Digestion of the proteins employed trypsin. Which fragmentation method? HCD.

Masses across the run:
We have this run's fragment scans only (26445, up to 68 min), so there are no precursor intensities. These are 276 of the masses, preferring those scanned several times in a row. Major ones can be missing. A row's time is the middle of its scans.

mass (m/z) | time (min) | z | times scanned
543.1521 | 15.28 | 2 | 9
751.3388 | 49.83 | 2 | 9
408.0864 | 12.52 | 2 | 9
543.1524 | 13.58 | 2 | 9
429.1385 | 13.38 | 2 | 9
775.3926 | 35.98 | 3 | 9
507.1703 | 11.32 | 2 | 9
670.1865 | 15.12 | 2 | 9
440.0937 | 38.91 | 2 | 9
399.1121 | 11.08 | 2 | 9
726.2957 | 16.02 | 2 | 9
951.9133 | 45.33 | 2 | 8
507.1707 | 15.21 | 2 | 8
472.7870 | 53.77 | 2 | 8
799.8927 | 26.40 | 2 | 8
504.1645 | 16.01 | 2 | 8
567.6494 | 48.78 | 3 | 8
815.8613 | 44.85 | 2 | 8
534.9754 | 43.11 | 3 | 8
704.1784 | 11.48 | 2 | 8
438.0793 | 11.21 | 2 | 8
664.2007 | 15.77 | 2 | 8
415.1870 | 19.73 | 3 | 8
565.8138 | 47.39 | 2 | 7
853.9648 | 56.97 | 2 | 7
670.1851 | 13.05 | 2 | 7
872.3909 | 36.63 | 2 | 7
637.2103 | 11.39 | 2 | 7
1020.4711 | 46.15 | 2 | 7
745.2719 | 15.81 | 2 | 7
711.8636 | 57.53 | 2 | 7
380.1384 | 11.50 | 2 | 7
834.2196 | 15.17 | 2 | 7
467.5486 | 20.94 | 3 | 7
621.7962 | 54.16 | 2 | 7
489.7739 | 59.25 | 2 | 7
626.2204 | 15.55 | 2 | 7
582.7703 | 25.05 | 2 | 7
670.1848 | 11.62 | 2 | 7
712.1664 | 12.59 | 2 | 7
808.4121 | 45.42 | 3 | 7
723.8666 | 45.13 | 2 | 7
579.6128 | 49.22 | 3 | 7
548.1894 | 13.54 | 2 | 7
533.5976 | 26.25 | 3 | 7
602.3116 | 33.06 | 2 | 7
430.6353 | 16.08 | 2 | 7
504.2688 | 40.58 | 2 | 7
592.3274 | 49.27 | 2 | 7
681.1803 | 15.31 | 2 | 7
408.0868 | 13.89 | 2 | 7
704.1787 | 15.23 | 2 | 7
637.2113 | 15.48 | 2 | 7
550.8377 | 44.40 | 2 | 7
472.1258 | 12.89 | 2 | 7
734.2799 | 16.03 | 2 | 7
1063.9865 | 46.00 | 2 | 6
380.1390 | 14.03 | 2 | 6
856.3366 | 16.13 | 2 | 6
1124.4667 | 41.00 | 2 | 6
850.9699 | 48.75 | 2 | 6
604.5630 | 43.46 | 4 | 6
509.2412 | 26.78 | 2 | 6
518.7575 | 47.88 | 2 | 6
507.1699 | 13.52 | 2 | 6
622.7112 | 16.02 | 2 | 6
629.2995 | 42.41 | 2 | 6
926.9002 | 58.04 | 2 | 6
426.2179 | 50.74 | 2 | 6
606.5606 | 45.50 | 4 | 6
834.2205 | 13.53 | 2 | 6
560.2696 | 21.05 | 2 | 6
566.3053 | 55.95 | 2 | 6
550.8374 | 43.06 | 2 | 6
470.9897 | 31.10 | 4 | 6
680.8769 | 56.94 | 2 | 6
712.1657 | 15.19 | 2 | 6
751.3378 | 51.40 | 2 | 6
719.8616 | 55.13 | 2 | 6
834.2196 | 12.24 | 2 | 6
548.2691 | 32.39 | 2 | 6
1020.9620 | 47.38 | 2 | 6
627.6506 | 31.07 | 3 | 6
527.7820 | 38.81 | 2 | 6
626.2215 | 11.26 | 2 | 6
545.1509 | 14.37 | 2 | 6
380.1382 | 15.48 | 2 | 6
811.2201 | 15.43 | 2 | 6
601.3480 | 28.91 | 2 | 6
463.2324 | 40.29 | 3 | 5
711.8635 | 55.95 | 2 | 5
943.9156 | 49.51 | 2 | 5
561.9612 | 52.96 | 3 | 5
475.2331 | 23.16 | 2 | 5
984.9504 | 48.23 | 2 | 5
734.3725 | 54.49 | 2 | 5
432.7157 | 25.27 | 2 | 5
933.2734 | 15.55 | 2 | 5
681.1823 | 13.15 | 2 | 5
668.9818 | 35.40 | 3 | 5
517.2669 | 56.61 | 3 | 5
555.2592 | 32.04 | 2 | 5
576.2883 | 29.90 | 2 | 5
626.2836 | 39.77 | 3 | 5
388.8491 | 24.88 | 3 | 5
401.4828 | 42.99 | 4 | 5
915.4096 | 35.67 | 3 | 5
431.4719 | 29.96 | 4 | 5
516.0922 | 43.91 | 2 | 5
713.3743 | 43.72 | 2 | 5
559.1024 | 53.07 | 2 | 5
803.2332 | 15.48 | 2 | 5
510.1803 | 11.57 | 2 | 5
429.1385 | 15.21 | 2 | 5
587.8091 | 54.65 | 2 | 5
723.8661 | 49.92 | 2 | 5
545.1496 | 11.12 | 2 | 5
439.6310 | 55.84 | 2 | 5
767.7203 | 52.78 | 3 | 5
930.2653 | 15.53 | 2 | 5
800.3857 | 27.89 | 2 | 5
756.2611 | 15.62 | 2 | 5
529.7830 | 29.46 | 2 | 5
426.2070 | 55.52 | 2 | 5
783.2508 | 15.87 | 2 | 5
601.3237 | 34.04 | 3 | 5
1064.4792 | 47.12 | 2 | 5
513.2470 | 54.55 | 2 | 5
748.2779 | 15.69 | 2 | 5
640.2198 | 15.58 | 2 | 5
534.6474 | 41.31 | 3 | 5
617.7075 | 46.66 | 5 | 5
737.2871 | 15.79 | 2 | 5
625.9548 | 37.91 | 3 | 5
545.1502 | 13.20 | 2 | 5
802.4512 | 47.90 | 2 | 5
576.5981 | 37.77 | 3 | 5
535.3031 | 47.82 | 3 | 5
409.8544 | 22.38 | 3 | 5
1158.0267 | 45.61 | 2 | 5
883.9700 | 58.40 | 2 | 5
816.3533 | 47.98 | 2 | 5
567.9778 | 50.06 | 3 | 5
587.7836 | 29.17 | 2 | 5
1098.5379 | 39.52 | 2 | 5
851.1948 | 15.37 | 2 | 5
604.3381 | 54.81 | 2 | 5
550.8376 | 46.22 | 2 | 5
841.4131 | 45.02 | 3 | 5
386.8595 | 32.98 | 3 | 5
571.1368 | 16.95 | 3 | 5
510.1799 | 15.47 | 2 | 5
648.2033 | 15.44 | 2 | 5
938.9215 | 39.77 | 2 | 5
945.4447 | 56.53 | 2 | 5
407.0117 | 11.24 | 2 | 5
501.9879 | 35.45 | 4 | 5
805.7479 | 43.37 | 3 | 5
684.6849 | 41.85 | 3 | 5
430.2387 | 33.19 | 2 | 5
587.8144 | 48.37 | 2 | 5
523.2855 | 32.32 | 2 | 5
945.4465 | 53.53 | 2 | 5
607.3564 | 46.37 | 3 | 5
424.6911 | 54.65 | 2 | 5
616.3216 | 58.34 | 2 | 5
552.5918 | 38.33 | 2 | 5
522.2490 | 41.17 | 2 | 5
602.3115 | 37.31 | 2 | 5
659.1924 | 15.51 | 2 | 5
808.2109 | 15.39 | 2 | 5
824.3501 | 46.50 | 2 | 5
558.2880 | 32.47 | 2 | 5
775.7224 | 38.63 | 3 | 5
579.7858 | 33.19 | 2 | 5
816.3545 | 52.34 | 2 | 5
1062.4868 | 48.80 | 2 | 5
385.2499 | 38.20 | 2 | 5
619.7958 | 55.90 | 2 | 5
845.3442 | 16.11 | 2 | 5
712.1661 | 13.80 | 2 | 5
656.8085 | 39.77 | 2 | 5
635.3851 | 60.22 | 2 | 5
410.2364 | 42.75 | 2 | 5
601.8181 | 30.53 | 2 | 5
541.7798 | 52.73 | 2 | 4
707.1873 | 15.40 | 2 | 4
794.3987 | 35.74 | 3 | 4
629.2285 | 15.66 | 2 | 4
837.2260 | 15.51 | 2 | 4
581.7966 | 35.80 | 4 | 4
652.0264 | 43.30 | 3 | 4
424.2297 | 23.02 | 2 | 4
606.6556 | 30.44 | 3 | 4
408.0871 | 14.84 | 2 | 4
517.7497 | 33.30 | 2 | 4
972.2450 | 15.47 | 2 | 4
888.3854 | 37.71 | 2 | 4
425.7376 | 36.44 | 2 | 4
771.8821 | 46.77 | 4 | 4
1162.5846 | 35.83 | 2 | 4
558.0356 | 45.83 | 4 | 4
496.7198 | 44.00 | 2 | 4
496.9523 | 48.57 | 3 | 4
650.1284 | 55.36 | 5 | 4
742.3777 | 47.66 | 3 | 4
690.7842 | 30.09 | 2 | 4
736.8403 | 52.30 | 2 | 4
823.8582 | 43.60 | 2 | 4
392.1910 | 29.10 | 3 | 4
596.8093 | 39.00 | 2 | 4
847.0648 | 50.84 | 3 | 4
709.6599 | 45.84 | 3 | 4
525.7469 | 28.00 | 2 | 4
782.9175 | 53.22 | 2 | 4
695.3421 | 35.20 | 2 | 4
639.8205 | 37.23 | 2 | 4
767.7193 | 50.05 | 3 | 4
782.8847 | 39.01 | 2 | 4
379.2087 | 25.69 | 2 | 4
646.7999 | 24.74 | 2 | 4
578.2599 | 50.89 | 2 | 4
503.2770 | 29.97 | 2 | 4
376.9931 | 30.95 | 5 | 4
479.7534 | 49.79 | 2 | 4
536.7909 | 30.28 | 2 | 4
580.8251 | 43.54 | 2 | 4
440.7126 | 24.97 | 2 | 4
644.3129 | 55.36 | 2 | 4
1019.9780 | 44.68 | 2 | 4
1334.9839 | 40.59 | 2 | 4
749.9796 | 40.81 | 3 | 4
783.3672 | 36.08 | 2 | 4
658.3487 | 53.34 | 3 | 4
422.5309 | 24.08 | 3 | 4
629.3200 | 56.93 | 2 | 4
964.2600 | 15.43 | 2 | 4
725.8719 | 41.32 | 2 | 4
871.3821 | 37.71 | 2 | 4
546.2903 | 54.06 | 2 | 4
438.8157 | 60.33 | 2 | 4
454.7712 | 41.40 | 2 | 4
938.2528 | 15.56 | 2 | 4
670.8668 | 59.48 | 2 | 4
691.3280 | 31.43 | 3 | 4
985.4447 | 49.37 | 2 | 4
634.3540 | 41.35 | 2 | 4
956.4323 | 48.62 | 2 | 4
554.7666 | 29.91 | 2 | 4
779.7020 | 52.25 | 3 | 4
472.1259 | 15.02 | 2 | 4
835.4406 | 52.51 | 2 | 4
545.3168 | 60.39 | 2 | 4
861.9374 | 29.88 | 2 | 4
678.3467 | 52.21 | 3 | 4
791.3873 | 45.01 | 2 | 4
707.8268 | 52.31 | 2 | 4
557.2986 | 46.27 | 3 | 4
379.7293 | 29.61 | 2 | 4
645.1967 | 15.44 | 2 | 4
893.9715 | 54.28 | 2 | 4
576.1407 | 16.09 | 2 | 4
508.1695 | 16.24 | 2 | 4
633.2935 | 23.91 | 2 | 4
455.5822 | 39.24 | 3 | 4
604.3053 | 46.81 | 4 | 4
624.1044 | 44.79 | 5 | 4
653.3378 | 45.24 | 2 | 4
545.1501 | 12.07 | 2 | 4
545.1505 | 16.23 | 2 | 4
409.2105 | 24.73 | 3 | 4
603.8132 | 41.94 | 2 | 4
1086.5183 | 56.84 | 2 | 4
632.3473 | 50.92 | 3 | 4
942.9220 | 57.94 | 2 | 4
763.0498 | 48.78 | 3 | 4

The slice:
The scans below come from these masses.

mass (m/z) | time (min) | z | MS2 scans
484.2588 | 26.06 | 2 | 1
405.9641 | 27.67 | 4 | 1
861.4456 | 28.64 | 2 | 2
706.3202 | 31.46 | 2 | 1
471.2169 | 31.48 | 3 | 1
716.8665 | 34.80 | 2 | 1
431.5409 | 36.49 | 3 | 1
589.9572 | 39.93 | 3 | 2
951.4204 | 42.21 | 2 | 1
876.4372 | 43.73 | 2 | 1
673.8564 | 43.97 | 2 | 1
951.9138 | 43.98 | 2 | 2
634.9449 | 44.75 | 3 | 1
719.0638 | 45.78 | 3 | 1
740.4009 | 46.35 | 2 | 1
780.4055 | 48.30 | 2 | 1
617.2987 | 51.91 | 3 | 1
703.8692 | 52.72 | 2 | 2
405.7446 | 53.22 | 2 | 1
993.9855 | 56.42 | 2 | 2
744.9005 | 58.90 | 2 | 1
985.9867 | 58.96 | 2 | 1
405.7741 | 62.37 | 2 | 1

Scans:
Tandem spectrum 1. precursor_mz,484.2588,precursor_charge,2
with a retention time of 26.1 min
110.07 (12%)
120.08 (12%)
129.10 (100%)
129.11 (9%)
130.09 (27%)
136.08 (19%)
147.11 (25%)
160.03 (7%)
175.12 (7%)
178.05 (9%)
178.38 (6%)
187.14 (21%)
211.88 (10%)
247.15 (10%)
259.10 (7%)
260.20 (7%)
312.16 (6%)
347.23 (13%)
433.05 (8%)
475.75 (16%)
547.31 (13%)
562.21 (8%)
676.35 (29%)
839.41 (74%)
Match: KYEEASLK
Match confidence: confident
Ions assigned:
ion	m/z
y1-18	129.10
y1-17	130.09
immonium Y	136.08
y1	147.11
y2	260.20
y3	347.23
p-17(2+)	475.75
y5	547.31
y6	676.35
y7	839.41

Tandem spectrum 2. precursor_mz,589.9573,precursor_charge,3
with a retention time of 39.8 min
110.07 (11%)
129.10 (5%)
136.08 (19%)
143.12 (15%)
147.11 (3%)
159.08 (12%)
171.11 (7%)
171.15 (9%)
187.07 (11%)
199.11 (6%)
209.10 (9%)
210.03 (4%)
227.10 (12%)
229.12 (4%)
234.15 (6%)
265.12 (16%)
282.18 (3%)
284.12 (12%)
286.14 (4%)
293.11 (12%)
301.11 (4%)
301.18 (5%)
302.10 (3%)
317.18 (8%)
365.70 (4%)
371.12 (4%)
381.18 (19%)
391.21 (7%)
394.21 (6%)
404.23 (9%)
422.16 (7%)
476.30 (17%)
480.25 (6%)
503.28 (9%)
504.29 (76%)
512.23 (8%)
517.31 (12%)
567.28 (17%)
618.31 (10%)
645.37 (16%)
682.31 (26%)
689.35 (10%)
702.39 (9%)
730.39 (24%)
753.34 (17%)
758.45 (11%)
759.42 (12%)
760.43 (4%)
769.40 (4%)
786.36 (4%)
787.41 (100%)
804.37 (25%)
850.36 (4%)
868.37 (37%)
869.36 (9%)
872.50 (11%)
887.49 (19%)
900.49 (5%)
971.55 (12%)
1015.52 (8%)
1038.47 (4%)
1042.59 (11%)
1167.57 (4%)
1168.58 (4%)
Match: RYALPEGIDADSVM(ox)SK
Match confidence: confident
Ions assigned:
ion	m/z
y1-18	129.10
immonium Y	136.08
internal GI-28	143.12
y1	147.11
internal EG-28	159.08
internal GI	171.11
internal EG	187.07
internal PE-28	199.11
internal PE	227.10
internal ID	229.12
y2	234.15
internal ALP	282.18
internal PEG	284.12
internal GID	286.14
b5(2+)	301.18
internal DAD	302.10
y3-64	317.18
b6(2+)	365.70
y3	381.18
b3	391.21
b7(2+)	394.21
a4	476.30
y4	480.25
y5-64	503.28
b4	504.29
internal PEGID	512.23
y5	567.28
y6-64	618.31
y6	682.31
y7-64	689.35
a6	702.39
b6	730.39
y7	753.34
a7	759.42
b7-18	769.40
b7	787.41
y8-64	804.37
y8-18	850.36
y8	868.37
a8	872.50
b8	900.49
b9	1015.52
y10	1038.47
Probably co-isolated: YEELQITAGR/2 at m/z 590.30, with b2 293.11, y4 404.23, b3 422.16, y5 517.31, y6 645.37, y7 758.45, y8 887.49

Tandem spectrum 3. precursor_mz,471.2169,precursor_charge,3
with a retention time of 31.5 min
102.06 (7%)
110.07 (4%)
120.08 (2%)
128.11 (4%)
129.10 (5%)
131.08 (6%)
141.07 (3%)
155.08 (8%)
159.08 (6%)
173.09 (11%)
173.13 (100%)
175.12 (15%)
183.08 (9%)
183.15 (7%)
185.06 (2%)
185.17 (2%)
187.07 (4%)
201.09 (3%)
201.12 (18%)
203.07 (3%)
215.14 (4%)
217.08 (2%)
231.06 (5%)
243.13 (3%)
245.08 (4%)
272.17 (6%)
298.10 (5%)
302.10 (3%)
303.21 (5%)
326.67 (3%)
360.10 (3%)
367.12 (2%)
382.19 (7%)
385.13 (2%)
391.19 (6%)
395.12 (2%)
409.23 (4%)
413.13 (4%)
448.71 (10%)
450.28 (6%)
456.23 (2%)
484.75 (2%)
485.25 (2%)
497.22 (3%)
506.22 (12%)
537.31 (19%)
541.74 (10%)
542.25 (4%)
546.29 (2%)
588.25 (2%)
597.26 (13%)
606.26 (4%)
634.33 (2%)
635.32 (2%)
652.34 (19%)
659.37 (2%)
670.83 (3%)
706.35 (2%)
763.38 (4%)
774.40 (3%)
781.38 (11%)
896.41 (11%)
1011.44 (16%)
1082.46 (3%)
Match: SLEADDEDSFKR
Match confidence: confident
Ions assigned:
ion	m/z
immonium E	102.06
immonium F	120.08
internal AD-28	159.08
internal EA-28	173.09
a2	173.13
y1	175.12
internal EA-18	183.08
internal DS-18	185.06
internal AD	187.07
internal EA	201.09
b2	201.12
internal DS	203.07
internal LE-28	215.14
internal DE-28	217.08
internal DD	231.06
internal LE	243.13
internal DE	245.08
internal ADD	302.10
y2	303.21
y5(2+)	326.67
internal DDE	360.10
y6-18(2+)	382.19
y6(2+)	391.19
y7(2+)	448.71
y3	450.28
y8-18(2+)	497.22
y8(2+)	506.22
y4	537.31
y9(2+)	541.74
y10-18(2+)	597.26
y10(2+)	606.26
y5-18	634.33
y5-17	635.32
y5	652.34
y6-18	763.38
y6	781.38
y7	896.41
y8	1011.44

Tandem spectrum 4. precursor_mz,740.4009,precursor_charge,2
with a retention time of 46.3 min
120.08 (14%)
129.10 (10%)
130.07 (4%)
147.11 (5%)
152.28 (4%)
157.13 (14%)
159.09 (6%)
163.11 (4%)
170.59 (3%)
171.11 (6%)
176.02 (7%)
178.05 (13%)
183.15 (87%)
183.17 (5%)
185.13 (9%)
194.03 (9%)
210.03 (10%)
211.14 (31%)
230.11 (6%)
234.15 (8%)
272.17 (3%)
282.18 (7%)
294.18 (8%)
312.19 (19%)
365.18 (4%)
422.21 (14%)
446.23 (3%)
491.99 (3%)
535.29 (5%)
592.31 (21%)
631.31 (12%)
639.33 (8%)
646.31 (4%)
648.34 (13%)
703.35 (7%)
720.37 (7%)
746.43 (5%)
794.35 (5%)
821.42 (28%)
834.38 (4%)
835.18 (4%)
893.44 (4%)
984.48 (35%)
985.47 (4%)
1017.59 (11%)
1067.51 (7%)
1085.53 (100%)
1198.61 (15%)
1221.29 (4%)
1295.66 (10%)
Match: LAPITYTQGLGMSK
Match confidence: confident
Ions assigned:
ion	m/z
y1-18	129.10
y1	147.11
a2	157.13
internal GL	171.11
internal PI-28	183.15
b2	185.13
internal PI	211.14
internal TQ	230.11
y2	234.15
b3	282.18
internal PIT-18	294.18
internal PIT	312.19
y3	365.18
y4	422.21
y5	535.29
y6	592.31
y12-18(2+)	639.33
y12(2+)	648.34
y7-17	703.35
y7	720.37
y8	821.42
y9	984.48
y10-18	1067.51
y10	1085.53
y11	1198.61
y12	1295.66

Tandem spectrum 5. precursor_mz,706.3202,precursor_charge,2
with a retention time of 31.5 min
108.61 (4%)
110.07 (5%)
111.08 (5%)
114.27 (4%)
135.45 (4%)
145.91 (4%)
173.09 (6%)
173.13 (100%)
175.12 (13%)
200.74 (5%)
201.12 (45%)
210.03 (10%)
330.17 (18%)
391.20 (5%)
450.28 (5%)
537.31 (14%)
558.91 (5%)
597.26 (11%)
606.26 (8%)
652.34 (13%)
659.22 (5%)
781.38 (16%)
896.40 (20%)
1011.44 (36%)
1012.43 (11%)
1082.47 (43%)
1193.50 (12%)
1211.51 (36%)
Same neutral mass as scan 3, at another charge and at about the same time. Shared peaks include that scan's y3, y4, y5, y6, y6(2+), y7, y8 and y10(2+).
Match: SLEADDEDSFKR
Match confidence: confident
Ions assigned:
ion	m/z
a2	173.13
y1	175.12
b2	201.12
b3	330.17
y6(2+)	391.20
y3	450.28
y4	537.31
y10-18(2+)	597.26
y10(2+)	606.26
y5	652.34
y6	781.38
y7	896.40
y8	1011.44
y9	1082.47
y10-18	1193.50
y10	1211.51

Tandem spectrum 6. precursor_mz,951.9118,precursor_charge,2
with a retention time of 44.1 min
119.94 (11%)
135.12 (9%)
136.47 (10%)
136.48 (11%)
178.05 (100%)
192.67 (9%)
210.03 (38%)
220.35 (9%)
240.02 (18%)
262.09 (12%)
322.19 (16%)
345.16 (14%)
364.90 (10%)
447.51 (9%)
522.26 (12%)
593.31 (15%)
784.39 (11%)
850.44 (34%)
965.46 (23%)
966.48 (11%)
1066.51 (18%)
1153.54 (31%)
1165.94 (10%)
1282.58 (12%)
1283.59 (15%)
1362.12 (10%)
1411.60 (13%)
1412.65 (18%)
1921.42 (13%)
Match: VMNM(ox)EESTN(deam)GSLAAEFR
Match confidence: probable
Ions assigned:
ion	m/z
y2	322.19
b3	345.16
y4	522.26
y5	593.31
y8	850.44
y9	965.46
y10	1066.51
y11	1153.54
y12	1282.58
y12+i	1283.59

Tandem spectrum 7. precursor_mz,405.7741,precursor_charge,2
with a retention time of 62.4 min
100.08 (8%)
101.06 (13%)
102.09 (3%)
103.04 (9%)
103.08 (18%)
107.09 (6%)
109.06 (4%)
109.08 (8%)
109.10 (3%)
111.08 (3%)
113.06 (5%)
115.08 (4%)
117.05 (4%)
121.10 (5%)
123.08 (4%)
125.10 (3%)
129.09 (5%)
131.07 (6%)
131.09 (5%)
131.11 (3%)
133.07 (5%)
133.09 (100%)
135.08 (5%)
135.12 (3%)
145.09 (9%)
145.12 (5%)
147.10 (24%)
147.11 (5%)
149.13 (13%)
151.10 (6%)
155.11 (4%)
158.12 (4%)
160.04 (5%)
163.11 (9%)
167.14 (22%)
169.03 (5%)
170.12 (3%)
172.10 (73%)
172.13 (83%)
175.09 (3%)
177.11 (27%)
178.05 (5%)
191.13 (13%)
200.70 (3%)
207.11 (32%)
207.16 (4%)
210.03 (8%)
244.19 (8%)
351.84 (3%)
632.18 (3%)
Match: no reliable match

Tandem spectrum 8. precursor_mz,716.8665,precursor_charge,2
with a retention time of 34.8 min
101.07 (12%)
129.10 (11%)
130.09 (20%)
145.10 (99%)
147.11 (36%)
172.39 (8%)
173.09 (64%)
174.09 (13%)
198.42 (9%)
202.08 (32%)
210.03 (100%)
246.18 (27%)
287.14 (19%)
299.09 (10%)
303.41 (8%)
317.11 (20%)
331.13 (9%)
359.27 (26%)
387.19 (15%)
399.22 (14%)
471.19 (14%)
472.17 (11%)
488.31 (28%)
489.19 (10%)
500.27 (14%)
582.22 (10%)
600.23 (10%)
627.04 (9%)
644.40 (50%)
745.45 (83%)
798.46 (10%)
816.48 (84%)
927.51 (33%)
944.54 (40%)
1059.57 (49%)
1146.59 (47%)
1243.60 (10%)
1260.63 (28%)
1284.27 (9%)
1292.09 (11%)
Match: TANSDQATGVEIVK
Match confidence: confident
Ions assigned:
ion	m/z
immonium Q	101.07
y1-18	129.10
y1-17	130.09
a2	145.10
y1	147.11
b2	173.09
internal NS-28	174.09
internal NS	202.08
y2	246.18
b3	287.14
internal NSD	317.11
internal SDQ	331.13
y3	359.27
internal TGVE	387.19
internal GVEI	399.22
b5-17	472.17
y4	488.31
b5	489.19
b6-17	600.23
y6	644.40
y7	745.45
y8	816.48
y9-17	927.51
y9	944.54
y10	1059.57
y11	1146.59
y12	1260.63

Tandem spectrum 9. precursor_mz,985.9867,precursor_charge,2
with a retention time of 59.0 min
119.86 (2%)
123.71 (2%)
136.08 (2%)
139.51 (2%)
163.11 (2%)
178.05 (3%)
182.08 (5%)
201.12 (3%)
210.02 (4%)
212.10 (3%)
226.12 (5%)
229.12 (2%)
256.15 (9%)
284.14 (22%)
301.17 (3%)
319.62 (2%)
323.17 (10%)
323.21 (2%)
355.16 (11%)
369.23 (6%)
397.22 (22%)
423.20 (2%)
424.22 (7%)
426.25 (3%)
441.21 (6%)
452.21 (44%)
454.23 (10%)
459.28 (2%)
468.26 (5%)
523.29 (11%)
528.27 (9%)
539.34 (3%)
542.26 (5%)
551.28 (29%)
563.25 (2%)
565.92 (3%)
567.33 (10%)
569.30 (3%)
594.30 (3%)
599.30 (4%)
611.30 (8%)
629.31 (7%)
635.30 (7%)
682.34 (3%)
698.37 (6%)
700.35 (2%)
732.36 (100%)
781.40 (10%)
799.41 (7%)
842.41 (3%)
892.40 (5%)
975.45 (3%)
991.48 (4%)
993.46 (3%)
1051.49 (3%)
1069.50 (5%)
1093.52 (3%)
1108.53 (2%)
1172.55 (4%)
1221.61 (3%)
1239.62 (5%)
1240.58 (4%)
Match: VAPWIMTPNTQPPQEVY
Match confidence: probable
Ions assigned:
ion	m/z
immonium Y	136.08
y1	182.08
internal PQE	355.16
internal PWI	397.22
internal TQPP	424.22
internal PNTQ	441.21
internal PPQE	452.21
internal APWI	468.26
internal PWIM	528.27
a5	539.34
internal PPQEV	551.28
b5	567.33
internal PWIMT	629.31
y5	635.30
b6	698.37
y6	732.36
b7-18	781.40
b7	799.41
y10	1172.55
b11-18	1221.61
b11	1239.62

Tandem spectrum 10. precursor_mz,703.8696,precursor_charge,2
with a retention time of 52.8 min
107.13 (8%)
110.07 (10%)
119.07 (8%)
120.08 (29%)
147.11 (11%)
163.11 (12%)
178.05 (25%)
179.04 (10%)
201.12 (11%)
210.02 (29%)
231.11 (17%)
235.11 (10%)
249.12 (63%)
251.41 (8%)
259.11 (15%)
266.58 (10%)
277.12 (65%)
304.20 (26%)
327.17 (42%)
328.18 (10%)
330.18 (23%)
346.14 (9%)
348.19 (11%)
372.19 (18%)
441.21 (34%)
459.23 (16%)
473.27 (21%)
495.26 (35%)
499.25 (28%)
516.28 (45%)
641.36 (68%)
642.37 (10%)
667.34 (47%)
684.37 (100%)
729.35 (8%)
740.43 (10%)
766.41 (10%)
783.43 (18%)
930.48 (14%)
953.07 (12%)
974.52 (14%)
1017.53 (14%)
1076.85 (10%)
Match: not identified

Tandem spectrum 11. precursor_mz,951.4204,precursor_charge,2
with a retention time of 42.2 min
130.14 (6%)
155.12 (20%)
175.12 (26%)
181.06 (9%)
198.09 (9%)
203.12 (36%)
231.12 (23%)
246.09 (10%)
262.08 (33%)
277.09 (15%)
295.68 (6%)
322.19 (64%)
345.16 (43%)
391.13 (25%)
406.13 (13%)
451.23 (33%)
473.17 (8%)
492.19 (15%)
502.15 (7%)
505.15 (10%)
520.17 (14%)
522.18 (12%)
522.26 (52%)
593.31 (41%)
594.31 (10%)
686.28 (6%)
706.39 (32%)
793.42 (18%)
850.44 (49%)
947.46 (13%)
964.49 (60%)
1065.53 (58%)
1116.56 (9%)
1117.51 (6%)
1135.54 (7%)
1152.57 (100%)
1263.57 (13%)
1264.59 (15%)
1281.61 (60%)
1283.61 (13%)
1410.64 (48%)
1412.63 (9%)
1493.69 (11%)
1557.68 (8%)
Compared with scan 6, this peptide measures about 0.98 Da lighter. Recurring here: scan 6's b3, y2, y4, y5 and y8. Moved by the same mass: scan 6's y9 to 964.49, y10 to 1065.53, y11 to 1152.57, y12 to 1281.61.
Match: VMNM(ox)EESTNGSLAAEFR
Match confidence: confident
Ions assigned:
ion	m/z
y1	175.12
a2	203.12
b2	231.12
internal MN	246.09
internal NM(ox)	262.08
internal M(ox)E	277.09
y2	322.19
b3	345.16
internal NM(ox)E	391.13
internal M(ox)EE	406.13
y3	451.23
b4	492.19
internal NM(ox)EE	520.17
y4	522.26
y5	593.31
b6-64	686.28
y6	706.39
y7	793.42
y8	850.44
y9-17	947.46
y9	964.49
y10	1065.53
y11-17	1135.54
y11	1152.57
y12-17	1264.59
y12	1281.61
y13	1410.64
y14-64	1493.69
y14	1557.68

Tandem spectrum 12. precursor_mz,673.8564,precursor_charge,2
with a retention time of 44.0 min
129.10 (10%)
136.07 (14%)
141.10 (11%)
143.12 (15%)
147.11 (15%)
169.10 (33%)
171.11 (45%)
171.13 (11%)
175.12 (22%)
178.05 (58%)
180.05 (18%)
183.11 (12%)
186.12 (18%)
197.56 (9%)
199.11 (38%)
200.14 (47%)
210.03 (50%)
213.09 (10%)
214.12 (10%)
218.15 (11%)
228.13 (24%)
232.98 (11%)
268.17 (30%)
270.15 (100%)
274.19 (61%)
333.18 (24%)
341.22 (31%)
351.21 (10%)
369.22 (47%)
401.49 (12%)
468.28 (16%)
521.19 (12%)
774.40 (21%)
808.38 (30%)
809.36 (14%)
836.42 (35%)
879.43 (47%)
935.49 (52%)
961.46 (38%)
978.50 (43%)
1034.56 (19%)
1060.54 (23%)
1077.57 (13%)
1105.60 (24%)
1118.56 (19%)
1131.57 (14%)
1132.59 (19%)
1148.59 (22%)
Match: TPAVVAFR(cit)DDVR
Match confidence: probable
Ions assigned:
ion	m/z
internal PA-28	141.10
internal PA	169.10
a2	171.11
y1	175.12
b2	199.11
internal PAV	268.17
b3	270.15
y2	274.19
a4	341.22
b4-18	351.21
b4	369.22
b5	468.28
y6	808.38
y7	879.43
y8-17	961.46
y8	978.50
y9-17	1060.54
y9	1077.57
y10-17	1131.57
y10	1148.59

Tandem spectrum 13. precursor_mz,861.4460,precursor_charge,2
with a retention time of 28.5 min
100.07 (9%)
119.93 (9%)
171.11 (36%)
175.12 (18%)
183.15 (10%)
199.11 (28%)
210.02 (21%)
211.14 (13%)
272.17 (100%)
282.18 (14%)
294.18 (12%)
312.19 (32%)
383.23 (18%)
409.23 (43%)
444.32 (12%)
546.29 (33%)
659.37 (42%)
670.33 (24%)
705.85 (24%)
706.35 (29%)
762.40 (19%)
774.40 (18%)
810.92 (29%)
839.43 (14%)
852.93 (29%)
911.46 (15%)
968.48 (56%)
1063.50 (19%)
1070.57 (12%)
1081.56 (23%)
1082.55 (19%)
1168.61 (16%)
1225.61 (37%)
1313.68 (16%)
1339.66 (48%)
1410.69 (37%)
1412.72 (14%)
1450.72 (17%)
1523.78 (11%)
Match: TPIANGSLGHDIHHPR
Match confidence: confident
Ions assigned:
ion	m/z
a2	171.11
y1	175.12
internal PI-28	183.15
b2	199.11
internal PI	211.14
y2	272.17
internal PIA	282.18
b3-18	294.18
b3	312.19
b4	383.23
y3	409.23
y4	546.29
y5	659.37
y12(2+)	670.33
y13(2+)	705.85
y13(2+)+i	706.35
y14(2+)	762.40
y6	774.40
y15(2+)	810.92
p-17(2+)	852.93
y7	911.46
y8	968.48
y9	1081.56
y10	1168.61
y11	1225.61
b13	1313.68
y12	1339.66
y13	1410.69
b14	1450.72
y14	1523.78

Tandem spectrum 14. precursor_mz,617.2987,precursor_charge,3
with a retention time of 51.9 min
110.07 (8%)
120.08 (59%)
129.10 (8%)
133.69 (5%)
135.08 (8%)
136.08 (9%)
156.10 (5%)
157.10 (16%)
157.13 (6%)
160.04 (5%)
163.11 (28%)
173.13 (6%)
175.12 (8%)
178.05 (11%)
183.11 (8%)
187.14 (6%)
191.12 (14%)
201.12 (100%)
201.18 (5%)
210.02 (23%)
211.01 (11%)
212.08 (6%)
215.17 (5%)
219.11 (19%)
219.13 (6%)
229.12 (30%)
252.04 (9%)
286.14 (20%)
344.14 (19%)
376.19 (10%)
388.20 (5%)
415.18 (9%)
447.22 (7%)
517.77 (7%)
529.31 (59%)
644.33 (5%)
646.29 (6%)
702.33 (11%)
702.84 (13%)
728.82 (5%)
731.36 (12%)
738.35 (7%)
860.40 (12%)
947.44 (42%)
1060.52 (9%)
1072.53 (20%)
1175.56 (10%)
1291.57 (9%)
Match: DIFALDDLSESDPKER
Match confidence: confident
Ions assigned:
ion	m/z
immonium F	120.08
y1	175.12
internal FA-28	191.12
a2	201.12
internal FA	219.11
b2	229.12
internal LDD	344.14
b3	376.19
internal ALDD	415.18
b4	447.22
y4	529.31
y5	644.33
y12(2+)	702.33
y12(2+)+i	702.84
y6	731.36
y7	860.40
y8	947.44
y9	1060.52
y10	1175.56

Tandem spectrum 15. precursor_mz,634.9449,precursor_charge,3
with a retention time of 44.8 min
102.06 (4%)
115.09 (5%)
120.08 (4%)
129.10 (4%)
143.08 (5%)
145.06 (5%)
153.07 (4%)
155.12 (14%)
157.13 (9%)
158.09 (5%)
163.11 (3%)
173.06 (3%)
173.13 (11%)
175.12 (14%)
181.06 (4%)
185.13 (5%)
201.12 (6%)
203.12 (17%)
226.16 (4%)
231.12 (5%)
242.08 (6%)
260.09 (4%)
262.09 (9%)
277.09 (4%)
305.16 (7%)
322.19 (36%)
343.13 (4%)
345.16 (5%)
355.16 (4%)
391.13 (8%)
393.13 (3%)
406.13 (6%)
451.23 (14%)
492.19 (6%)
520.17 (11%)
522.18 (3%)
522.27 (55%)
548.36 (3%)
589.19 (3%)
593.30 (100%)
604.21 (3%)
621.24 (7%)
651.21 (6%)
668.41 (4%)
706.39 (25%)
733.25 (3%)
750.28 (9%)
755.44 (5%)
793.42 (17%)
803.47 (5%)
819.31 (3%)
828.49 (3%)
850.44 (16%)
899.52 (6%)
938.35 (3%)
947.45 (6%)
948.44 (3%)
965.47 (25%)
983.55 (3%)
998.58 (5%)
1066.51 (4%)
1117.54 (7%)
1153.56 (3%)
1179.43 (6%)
The same neutral mass as scan 6, at another charge. Recurring here: that scan's b3, y2, y4, y5, y8, y9, y10 and y11.
Match: VMNM(ox)EESTN(deam)GSLAAEFR
Match confidence: confident
Ions assigned:
ion	m/z
immonium E	102.06
internal AA-28	115.09
immonium F	120.08
internal AA	143.08
internal GS	145.06
internal LA-28	157.13
y1-17	158.09
internal N(deam)G	173.06
internal SL-28	173.13
y1	175.12
internal LA	185.13
internal SL	201.12
a2	203.12
b2	231.12
internal N(deam)GS-18	242.08
internal N(deam)GS	260.09
internal NM(ox)	262.09
internal M(ox)E	277.09
y2-17	305.16
y2	322.19
b3	345.16
internal NM(ox)E	391.13
internal MNM(ox)	393.13
internal M(ox)EE	406.13
y3	451.23
b4	492.19
internal NM(ox)EE	520.17
y4	522.27
y5	593.30
b5-17	604.21
b5	621.24
y6	706.39
b6-17	733.25
b6	750.28
y7	793.42
b7-18	819.31
y8	850.44
b8	938.35
y9-18	947.45
y9-17	948.44
y9	965.47
y10	1066.51
y11	1153.56
b11-18	1179.43

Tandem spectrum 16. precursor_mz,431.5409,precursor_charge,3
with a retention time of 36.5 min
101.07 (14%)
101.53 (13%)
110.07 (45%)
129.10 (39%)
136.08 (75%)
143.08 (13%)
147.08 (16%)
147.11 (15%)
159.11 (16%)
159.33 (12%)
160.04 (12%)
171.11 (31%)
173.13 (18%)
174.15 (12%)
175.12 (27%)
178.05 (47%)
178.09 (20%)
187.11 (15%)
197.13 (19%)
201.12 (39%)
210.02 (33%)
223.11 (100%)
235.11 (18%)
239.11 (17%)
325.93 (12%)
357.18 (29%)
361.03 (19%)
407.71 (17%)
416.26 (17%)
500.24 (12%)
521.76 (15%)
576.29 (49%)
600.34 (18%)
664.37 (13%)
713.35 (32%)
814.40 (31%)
Match: SYDLTHC(cam)LQR
Match confidence: confident
Ions assigned:
ion	m/z
immonium Q	101.07
immonium H	110.07
immonium Y	136.08
y1	175.12
a2	223.11
internal TH	239.11
y5(2+)	357.18
y6(2+)	407.71
y3	416.26
y8(2+)	521.76
y4	576.29
y5	713.35
y6	814.40

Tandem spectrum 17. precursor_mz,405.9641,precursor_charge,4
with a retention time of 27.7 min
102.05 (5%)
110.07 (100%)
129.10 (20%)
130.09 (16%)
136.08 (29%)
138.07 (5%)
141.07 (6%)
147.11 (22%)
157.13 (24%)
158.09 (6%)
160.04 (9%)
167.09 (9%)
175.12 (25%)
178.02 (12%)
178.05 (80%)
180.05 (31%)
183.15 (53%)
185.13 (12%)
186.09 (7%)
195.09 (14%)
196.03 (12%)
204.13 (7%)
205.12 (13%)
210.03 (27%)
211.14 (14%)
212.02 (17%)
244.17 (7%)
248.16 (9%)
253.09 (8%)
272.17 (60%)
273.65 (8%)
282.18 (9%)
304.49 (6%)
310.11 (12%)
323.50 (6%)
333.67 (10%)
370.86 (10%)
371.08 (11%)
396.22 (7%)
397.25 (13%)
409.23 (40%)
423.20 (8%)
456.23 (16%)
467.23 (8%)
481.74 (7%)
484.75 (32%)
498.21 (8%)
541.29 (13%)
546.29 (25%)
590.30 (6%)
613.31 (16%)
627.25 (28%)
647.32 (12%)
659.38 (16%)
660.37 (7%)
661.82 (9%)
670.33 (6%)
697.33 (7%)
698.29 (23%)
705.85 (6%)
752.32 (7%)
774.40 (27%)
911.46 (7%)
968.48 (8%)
Against scan 13, the neutral mass is about 101.05 Da lighter. Shared peaks include scan 13's y3, y4, y5, y6, y7, y8, y12(2+) and y13(2+). Moved by the same mass: that scan's b3 to 211.14 (b2 here), b4 to 282.18 (b3 here).
Match: PIANGSLGHDIHHPR
Match confidence: confident
Ions assigned:
ion	m/z
immonium H	110.07
internal IA-28	157.13
y1-17	158.09
internal GH-28	167.09
y1	175.12
a2	183.15
internal IA	185.13
internal AN	186.09
internal GH	195.09
y3(2+)	205.12
b2	211.14
internal HD	253.09
y2	272.17
y4(2+)	273.65
b3	282.18
y7(3+)	304.49
internal GHD	310.11
y8(3+)	323.50
b4	396.22
y3	409.23
internal LGHD	423.20
y7(2+)	456.23
b10(2+)	481.74
y8(2+)	484.75
y9(2+)	541.29
y4	546.29
y11(2+)	613.31
y5	659.38
y12-17(2+)	661.82
y12(2+)	670.33
y13-17(2+)	697.33
y13(2+)	705.85
y6	774.40
y7	911.46
y8	968.48

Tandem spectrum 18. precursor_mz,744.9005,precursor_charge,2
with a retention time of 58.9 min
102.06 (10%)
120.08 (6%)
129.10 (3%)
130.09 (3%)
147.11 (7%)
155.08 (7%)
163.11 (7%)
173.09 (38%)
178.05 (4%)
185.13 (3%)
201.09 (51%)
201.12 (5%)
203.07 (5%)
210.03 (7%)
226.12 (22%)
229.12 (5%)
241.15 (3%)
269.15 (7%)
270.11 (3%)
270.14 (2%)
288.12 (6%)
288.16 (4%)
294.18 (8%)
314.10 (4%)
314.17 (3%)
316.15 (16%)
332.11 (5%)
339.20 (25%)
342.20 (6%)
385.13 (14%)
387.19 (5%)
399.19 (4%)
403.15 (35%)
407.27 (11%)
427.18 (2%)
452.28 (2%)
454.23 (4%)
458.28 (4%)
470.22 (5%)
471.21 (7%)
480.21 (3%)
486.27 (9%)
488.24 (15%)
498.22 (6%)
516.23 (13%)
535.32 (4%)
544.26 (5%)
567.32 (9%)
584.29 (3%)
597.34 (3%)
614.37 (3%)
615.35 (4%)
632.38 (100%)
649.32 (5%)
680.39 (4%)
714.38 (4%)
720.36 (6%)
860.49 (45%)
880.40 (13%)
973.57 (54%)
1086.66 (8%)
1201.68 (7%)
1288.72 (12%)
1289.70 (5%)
Match: AESDIIDIPQLFK
Match confidence: confident
Ions assigned:
ion	m/z
immonium E	102.06
immonium F	120.08
y1-18	129.10
y1-17	130.09
y1	147.11
a2	173.09
b2	201.09
internal DI-28	201.12
internal SD	203.07
internal PQ	226.12
internal DI	229.12
b3-18	270.11
b3	288.12
y2	294.18
internal ESD-18	314.10
internal SDI	316.15
internal ESD	332.11
internal IPQ	339.20
internal DII	342.20
b4-18	385.13
b4	403.15
y3	407.27
internal DIPQ	454.23
internal PQLF	486.27
a5	488.24
b5-18	498.22
b5	516.23
y4	535.32
y5-17	615.35
y5	632.38
y7	860.49
y8	973.57
y9	1086.66
y10	1201.68
y11	1288.72

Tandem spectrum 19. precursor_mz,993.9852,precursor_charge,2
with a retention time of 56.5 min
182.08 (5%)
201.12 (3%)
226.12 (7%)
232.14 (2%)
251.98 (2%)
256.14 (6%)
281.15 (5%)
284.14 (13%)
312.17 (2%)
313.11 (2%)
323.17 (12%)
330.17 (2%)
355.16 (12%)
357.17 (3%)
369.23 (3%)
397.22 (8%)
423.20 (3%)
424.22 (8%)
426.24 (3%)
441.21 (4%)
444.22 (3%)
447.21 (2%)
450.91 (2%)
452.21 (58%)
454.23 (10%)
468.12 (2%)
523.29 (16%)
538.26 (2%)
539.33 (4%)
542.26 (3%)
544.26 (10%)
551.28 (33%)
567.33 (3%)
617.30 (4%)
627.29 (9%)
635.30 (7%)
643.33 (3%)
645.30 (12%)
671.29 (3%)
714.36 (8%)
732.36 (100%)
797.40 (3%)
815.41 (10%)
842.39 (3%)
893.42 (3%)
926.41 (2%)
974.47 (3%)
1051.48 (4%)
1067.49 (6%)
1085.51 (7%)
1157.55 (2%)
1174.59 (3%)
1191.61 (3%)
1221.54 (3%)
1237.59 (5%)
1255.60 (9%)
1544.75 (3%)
Relative to scan 9, this peptide measures about 16.00 Da heavier. Recurring here: scan 9's b5, y1, y5 and y6. Shifted by that mass: scan 9's b6 to 714.36, b7 to 815.41, b11 to 1255.60.
Match: VAPWIM(ox)TPNTQPPQEVY
Match confidence: confident
Ions assigned:
ion	m/z
y1	182.08
y2	281.15
internal QPP	323.17
internal PQE	355.16
internal QEV	357.17
internal PWI	397.22
internal TQPP	424.22
internal PNTQ	441.21
internal PPQE	452.21
internal PQEV	454.23
y4	538.26
a5	539.33
internal PWIM(ox)	544.26
internal PPQEV	551.28
b5	567.33
y5-18	617.30
y5	635.30
internal PWIM(ox)T	645.30
b6	714.36
y6	732.36
b7-18	797.40
b7	815.41
y7-18	842.39
b11-64	1191.61
b11-18	1237.59
b11	1255.60

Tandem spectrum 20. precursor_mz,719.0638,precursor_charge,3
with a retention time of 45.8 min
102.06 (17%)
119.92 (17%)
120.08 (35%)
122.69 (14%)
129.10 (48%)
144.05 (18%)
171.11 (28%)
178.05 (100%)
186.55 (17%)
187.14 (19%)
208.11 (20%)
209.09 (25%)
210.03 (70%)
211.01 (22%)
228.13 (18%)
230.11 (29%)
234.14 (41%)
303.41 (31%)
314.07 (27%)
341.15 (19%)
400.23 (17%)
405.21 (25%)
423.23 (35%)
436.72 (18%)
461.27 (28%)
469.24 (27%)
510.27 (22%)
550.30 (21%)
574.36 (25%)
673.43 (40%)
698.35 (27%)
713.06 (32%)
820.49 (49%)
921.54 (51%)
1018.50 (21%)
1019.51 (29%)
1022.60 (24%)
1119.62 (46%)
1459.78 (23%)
Match: QPLTQKPNEPTTFVLNLSK
Match confidence: confident
Ions assigned:
ion	m/z
immonium E	102.06
immonium F	120.08
y1-18	129.10
b2-18	208.11
b2-17	209.09
internal LN	228.13
internal TQ	230.11
y2	234.14
internal PNE	341.15
b4-17	423.23
y4	461.27
internal KPNE	469.24
b5-18	550.30
y5	574.36
y6	673.43
p-18(3+)	713.06
y7	820.49
y8	921.54
b9-17	1019.51
y9	1022.60
y10	1119.62
y13	1459.78

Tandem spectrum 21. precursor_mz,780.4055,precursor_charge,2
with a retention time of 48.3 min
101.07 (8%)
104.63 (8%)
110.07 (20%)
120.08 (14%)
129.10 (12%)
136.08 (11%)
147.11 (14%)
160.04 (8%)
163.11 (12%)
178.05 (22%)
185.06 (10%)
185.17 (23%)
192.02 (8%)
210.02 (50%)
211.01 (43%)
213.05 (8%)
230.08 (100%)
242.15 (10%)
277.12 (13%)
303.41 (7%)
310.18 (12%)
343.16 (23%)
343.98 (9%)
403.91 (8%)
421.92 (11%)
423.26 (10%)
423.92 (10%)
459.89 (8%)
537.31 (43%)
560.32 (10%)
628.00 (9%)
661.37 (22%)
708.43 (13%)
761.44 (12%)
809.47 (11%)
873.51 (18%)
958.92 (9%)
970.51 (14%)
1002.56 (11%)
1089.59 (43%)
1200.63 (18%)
Match: DNLQSELVTHLYK
Match confidence: confident
Ions assigned:
ion	m/z
immonium Q	101.07
immonium H	110.07
y1-18	129.10
immonium Y	136.08
y1	147.11
b2-17	213.05
b2	230.08
internal LQ	242.15
y2	310.18
b3	343.16
y3	423.26
y4	560.32
y5	661.37
y7	873.51
y8	1002.56
y9	1089.59
y10-17	1200.63

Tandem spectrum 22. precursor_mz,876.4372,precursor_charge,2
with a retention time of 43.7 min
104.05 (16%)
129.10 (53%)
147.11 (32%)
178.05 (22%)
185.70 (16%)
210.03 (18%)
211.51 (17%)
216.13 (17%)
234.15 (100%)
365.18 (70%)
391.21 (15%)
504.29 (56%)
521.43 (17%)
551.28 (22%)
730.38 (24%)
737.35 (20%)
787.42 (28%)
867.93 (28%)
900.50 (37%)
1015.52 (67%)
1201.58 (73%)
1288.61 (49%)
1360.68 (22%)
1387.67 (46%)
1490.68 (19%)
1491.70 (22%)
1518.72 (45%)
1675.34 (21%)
Compared with scan 2, this peptide measures about 15.99 Da lighter. Shared peaks include that scan's b3, b4, b6, b7, b8, b9, y1 and y2. Shifted by that mass: scan 2's y3 to 365.18, y5 to 551.28, y7 to 737.35.
Match: RYALPEGIDADSVMSK
Match confidence: confident
Ions assigned:
ion	m/z
immonium M	104.05
y1-18	129.10
y1	147.11
y2-18	216.13
y2	234.15
y3	365.18
b3	391.21
b4	504.29
y5	551.28
b6	730.38
y7	737.35
b7	787.42
p-17(2+)	867.93
b8	900.50
b9	1015.52
b11	1201.58
b12	1288.61
b13	1387.67
b14	1518.72

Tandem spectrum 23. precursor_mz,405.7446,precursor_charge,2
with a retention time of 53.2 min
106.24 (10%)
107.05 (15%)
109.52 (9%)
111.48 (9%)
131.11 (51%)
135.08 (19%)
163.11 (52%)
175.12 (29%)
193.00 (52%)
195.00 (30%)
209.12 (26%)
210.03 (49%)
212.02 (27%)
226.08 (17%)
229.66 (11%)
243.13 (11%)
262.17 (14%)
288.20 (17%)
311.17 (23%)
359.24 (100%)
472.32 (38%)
Match: (pyro)-QNLIALR
Match confidence: confident
Ions assigned:
ion	m/z
y1	175.12
b2	226.08
y2	288.20
a3	311.17
y3	359.24
y4	472.32

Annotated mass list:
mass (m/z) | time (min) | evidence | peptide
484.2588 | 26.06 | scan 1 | KYEEASLK
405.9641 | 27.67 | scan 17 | PIANGSLGHDIHHPR
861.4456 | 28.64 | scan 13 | TPIANGSLGHDIHHPR
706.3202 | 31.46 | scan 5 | SLEADDEDSFKR
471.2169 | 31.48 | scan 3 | SLEADDEDSFKR
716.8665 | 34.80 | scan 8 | TANSDQATGVEIVK
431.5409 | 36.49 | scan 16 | SYDLTHC(cam)LQR
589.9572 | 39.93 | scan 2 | RYALPEGIDADSVM(ox)SK
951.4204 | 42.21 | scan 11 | VMNM(ox)EESTNGSLAAEFR
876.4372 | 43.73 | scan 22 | RYALPEGIDADSVMSK
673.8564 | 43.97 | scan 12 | TPAVVAFR(cit)DDVR
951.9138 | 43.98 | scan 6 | VMNM(ox)EESTN(deam)GSLAAEFR
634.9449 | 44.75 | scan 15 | VMNM(ox)EESTN(deam)GSLAAEFR
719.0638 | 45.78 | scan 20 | QPLTQKPNEPTTFVLNLSK
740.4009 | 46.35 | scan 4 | LAPITYTQGLGMSK
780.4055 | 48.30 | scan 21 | DNLQSELVTHLYK
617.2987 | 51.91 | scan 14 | DIFALDDLSESDPKER
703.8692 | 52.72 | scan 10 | unknown
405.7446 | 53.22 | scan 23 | (pyro)-QNLIALR
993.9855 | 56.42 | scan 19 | VAPWIM(ox)TPNTQPPQEVY
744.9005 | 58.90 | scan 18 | AESDIIDIPQLFK
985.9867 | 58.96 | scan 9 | VAPWIMTPNTQPPQEVY
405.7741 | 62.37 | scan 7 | unknown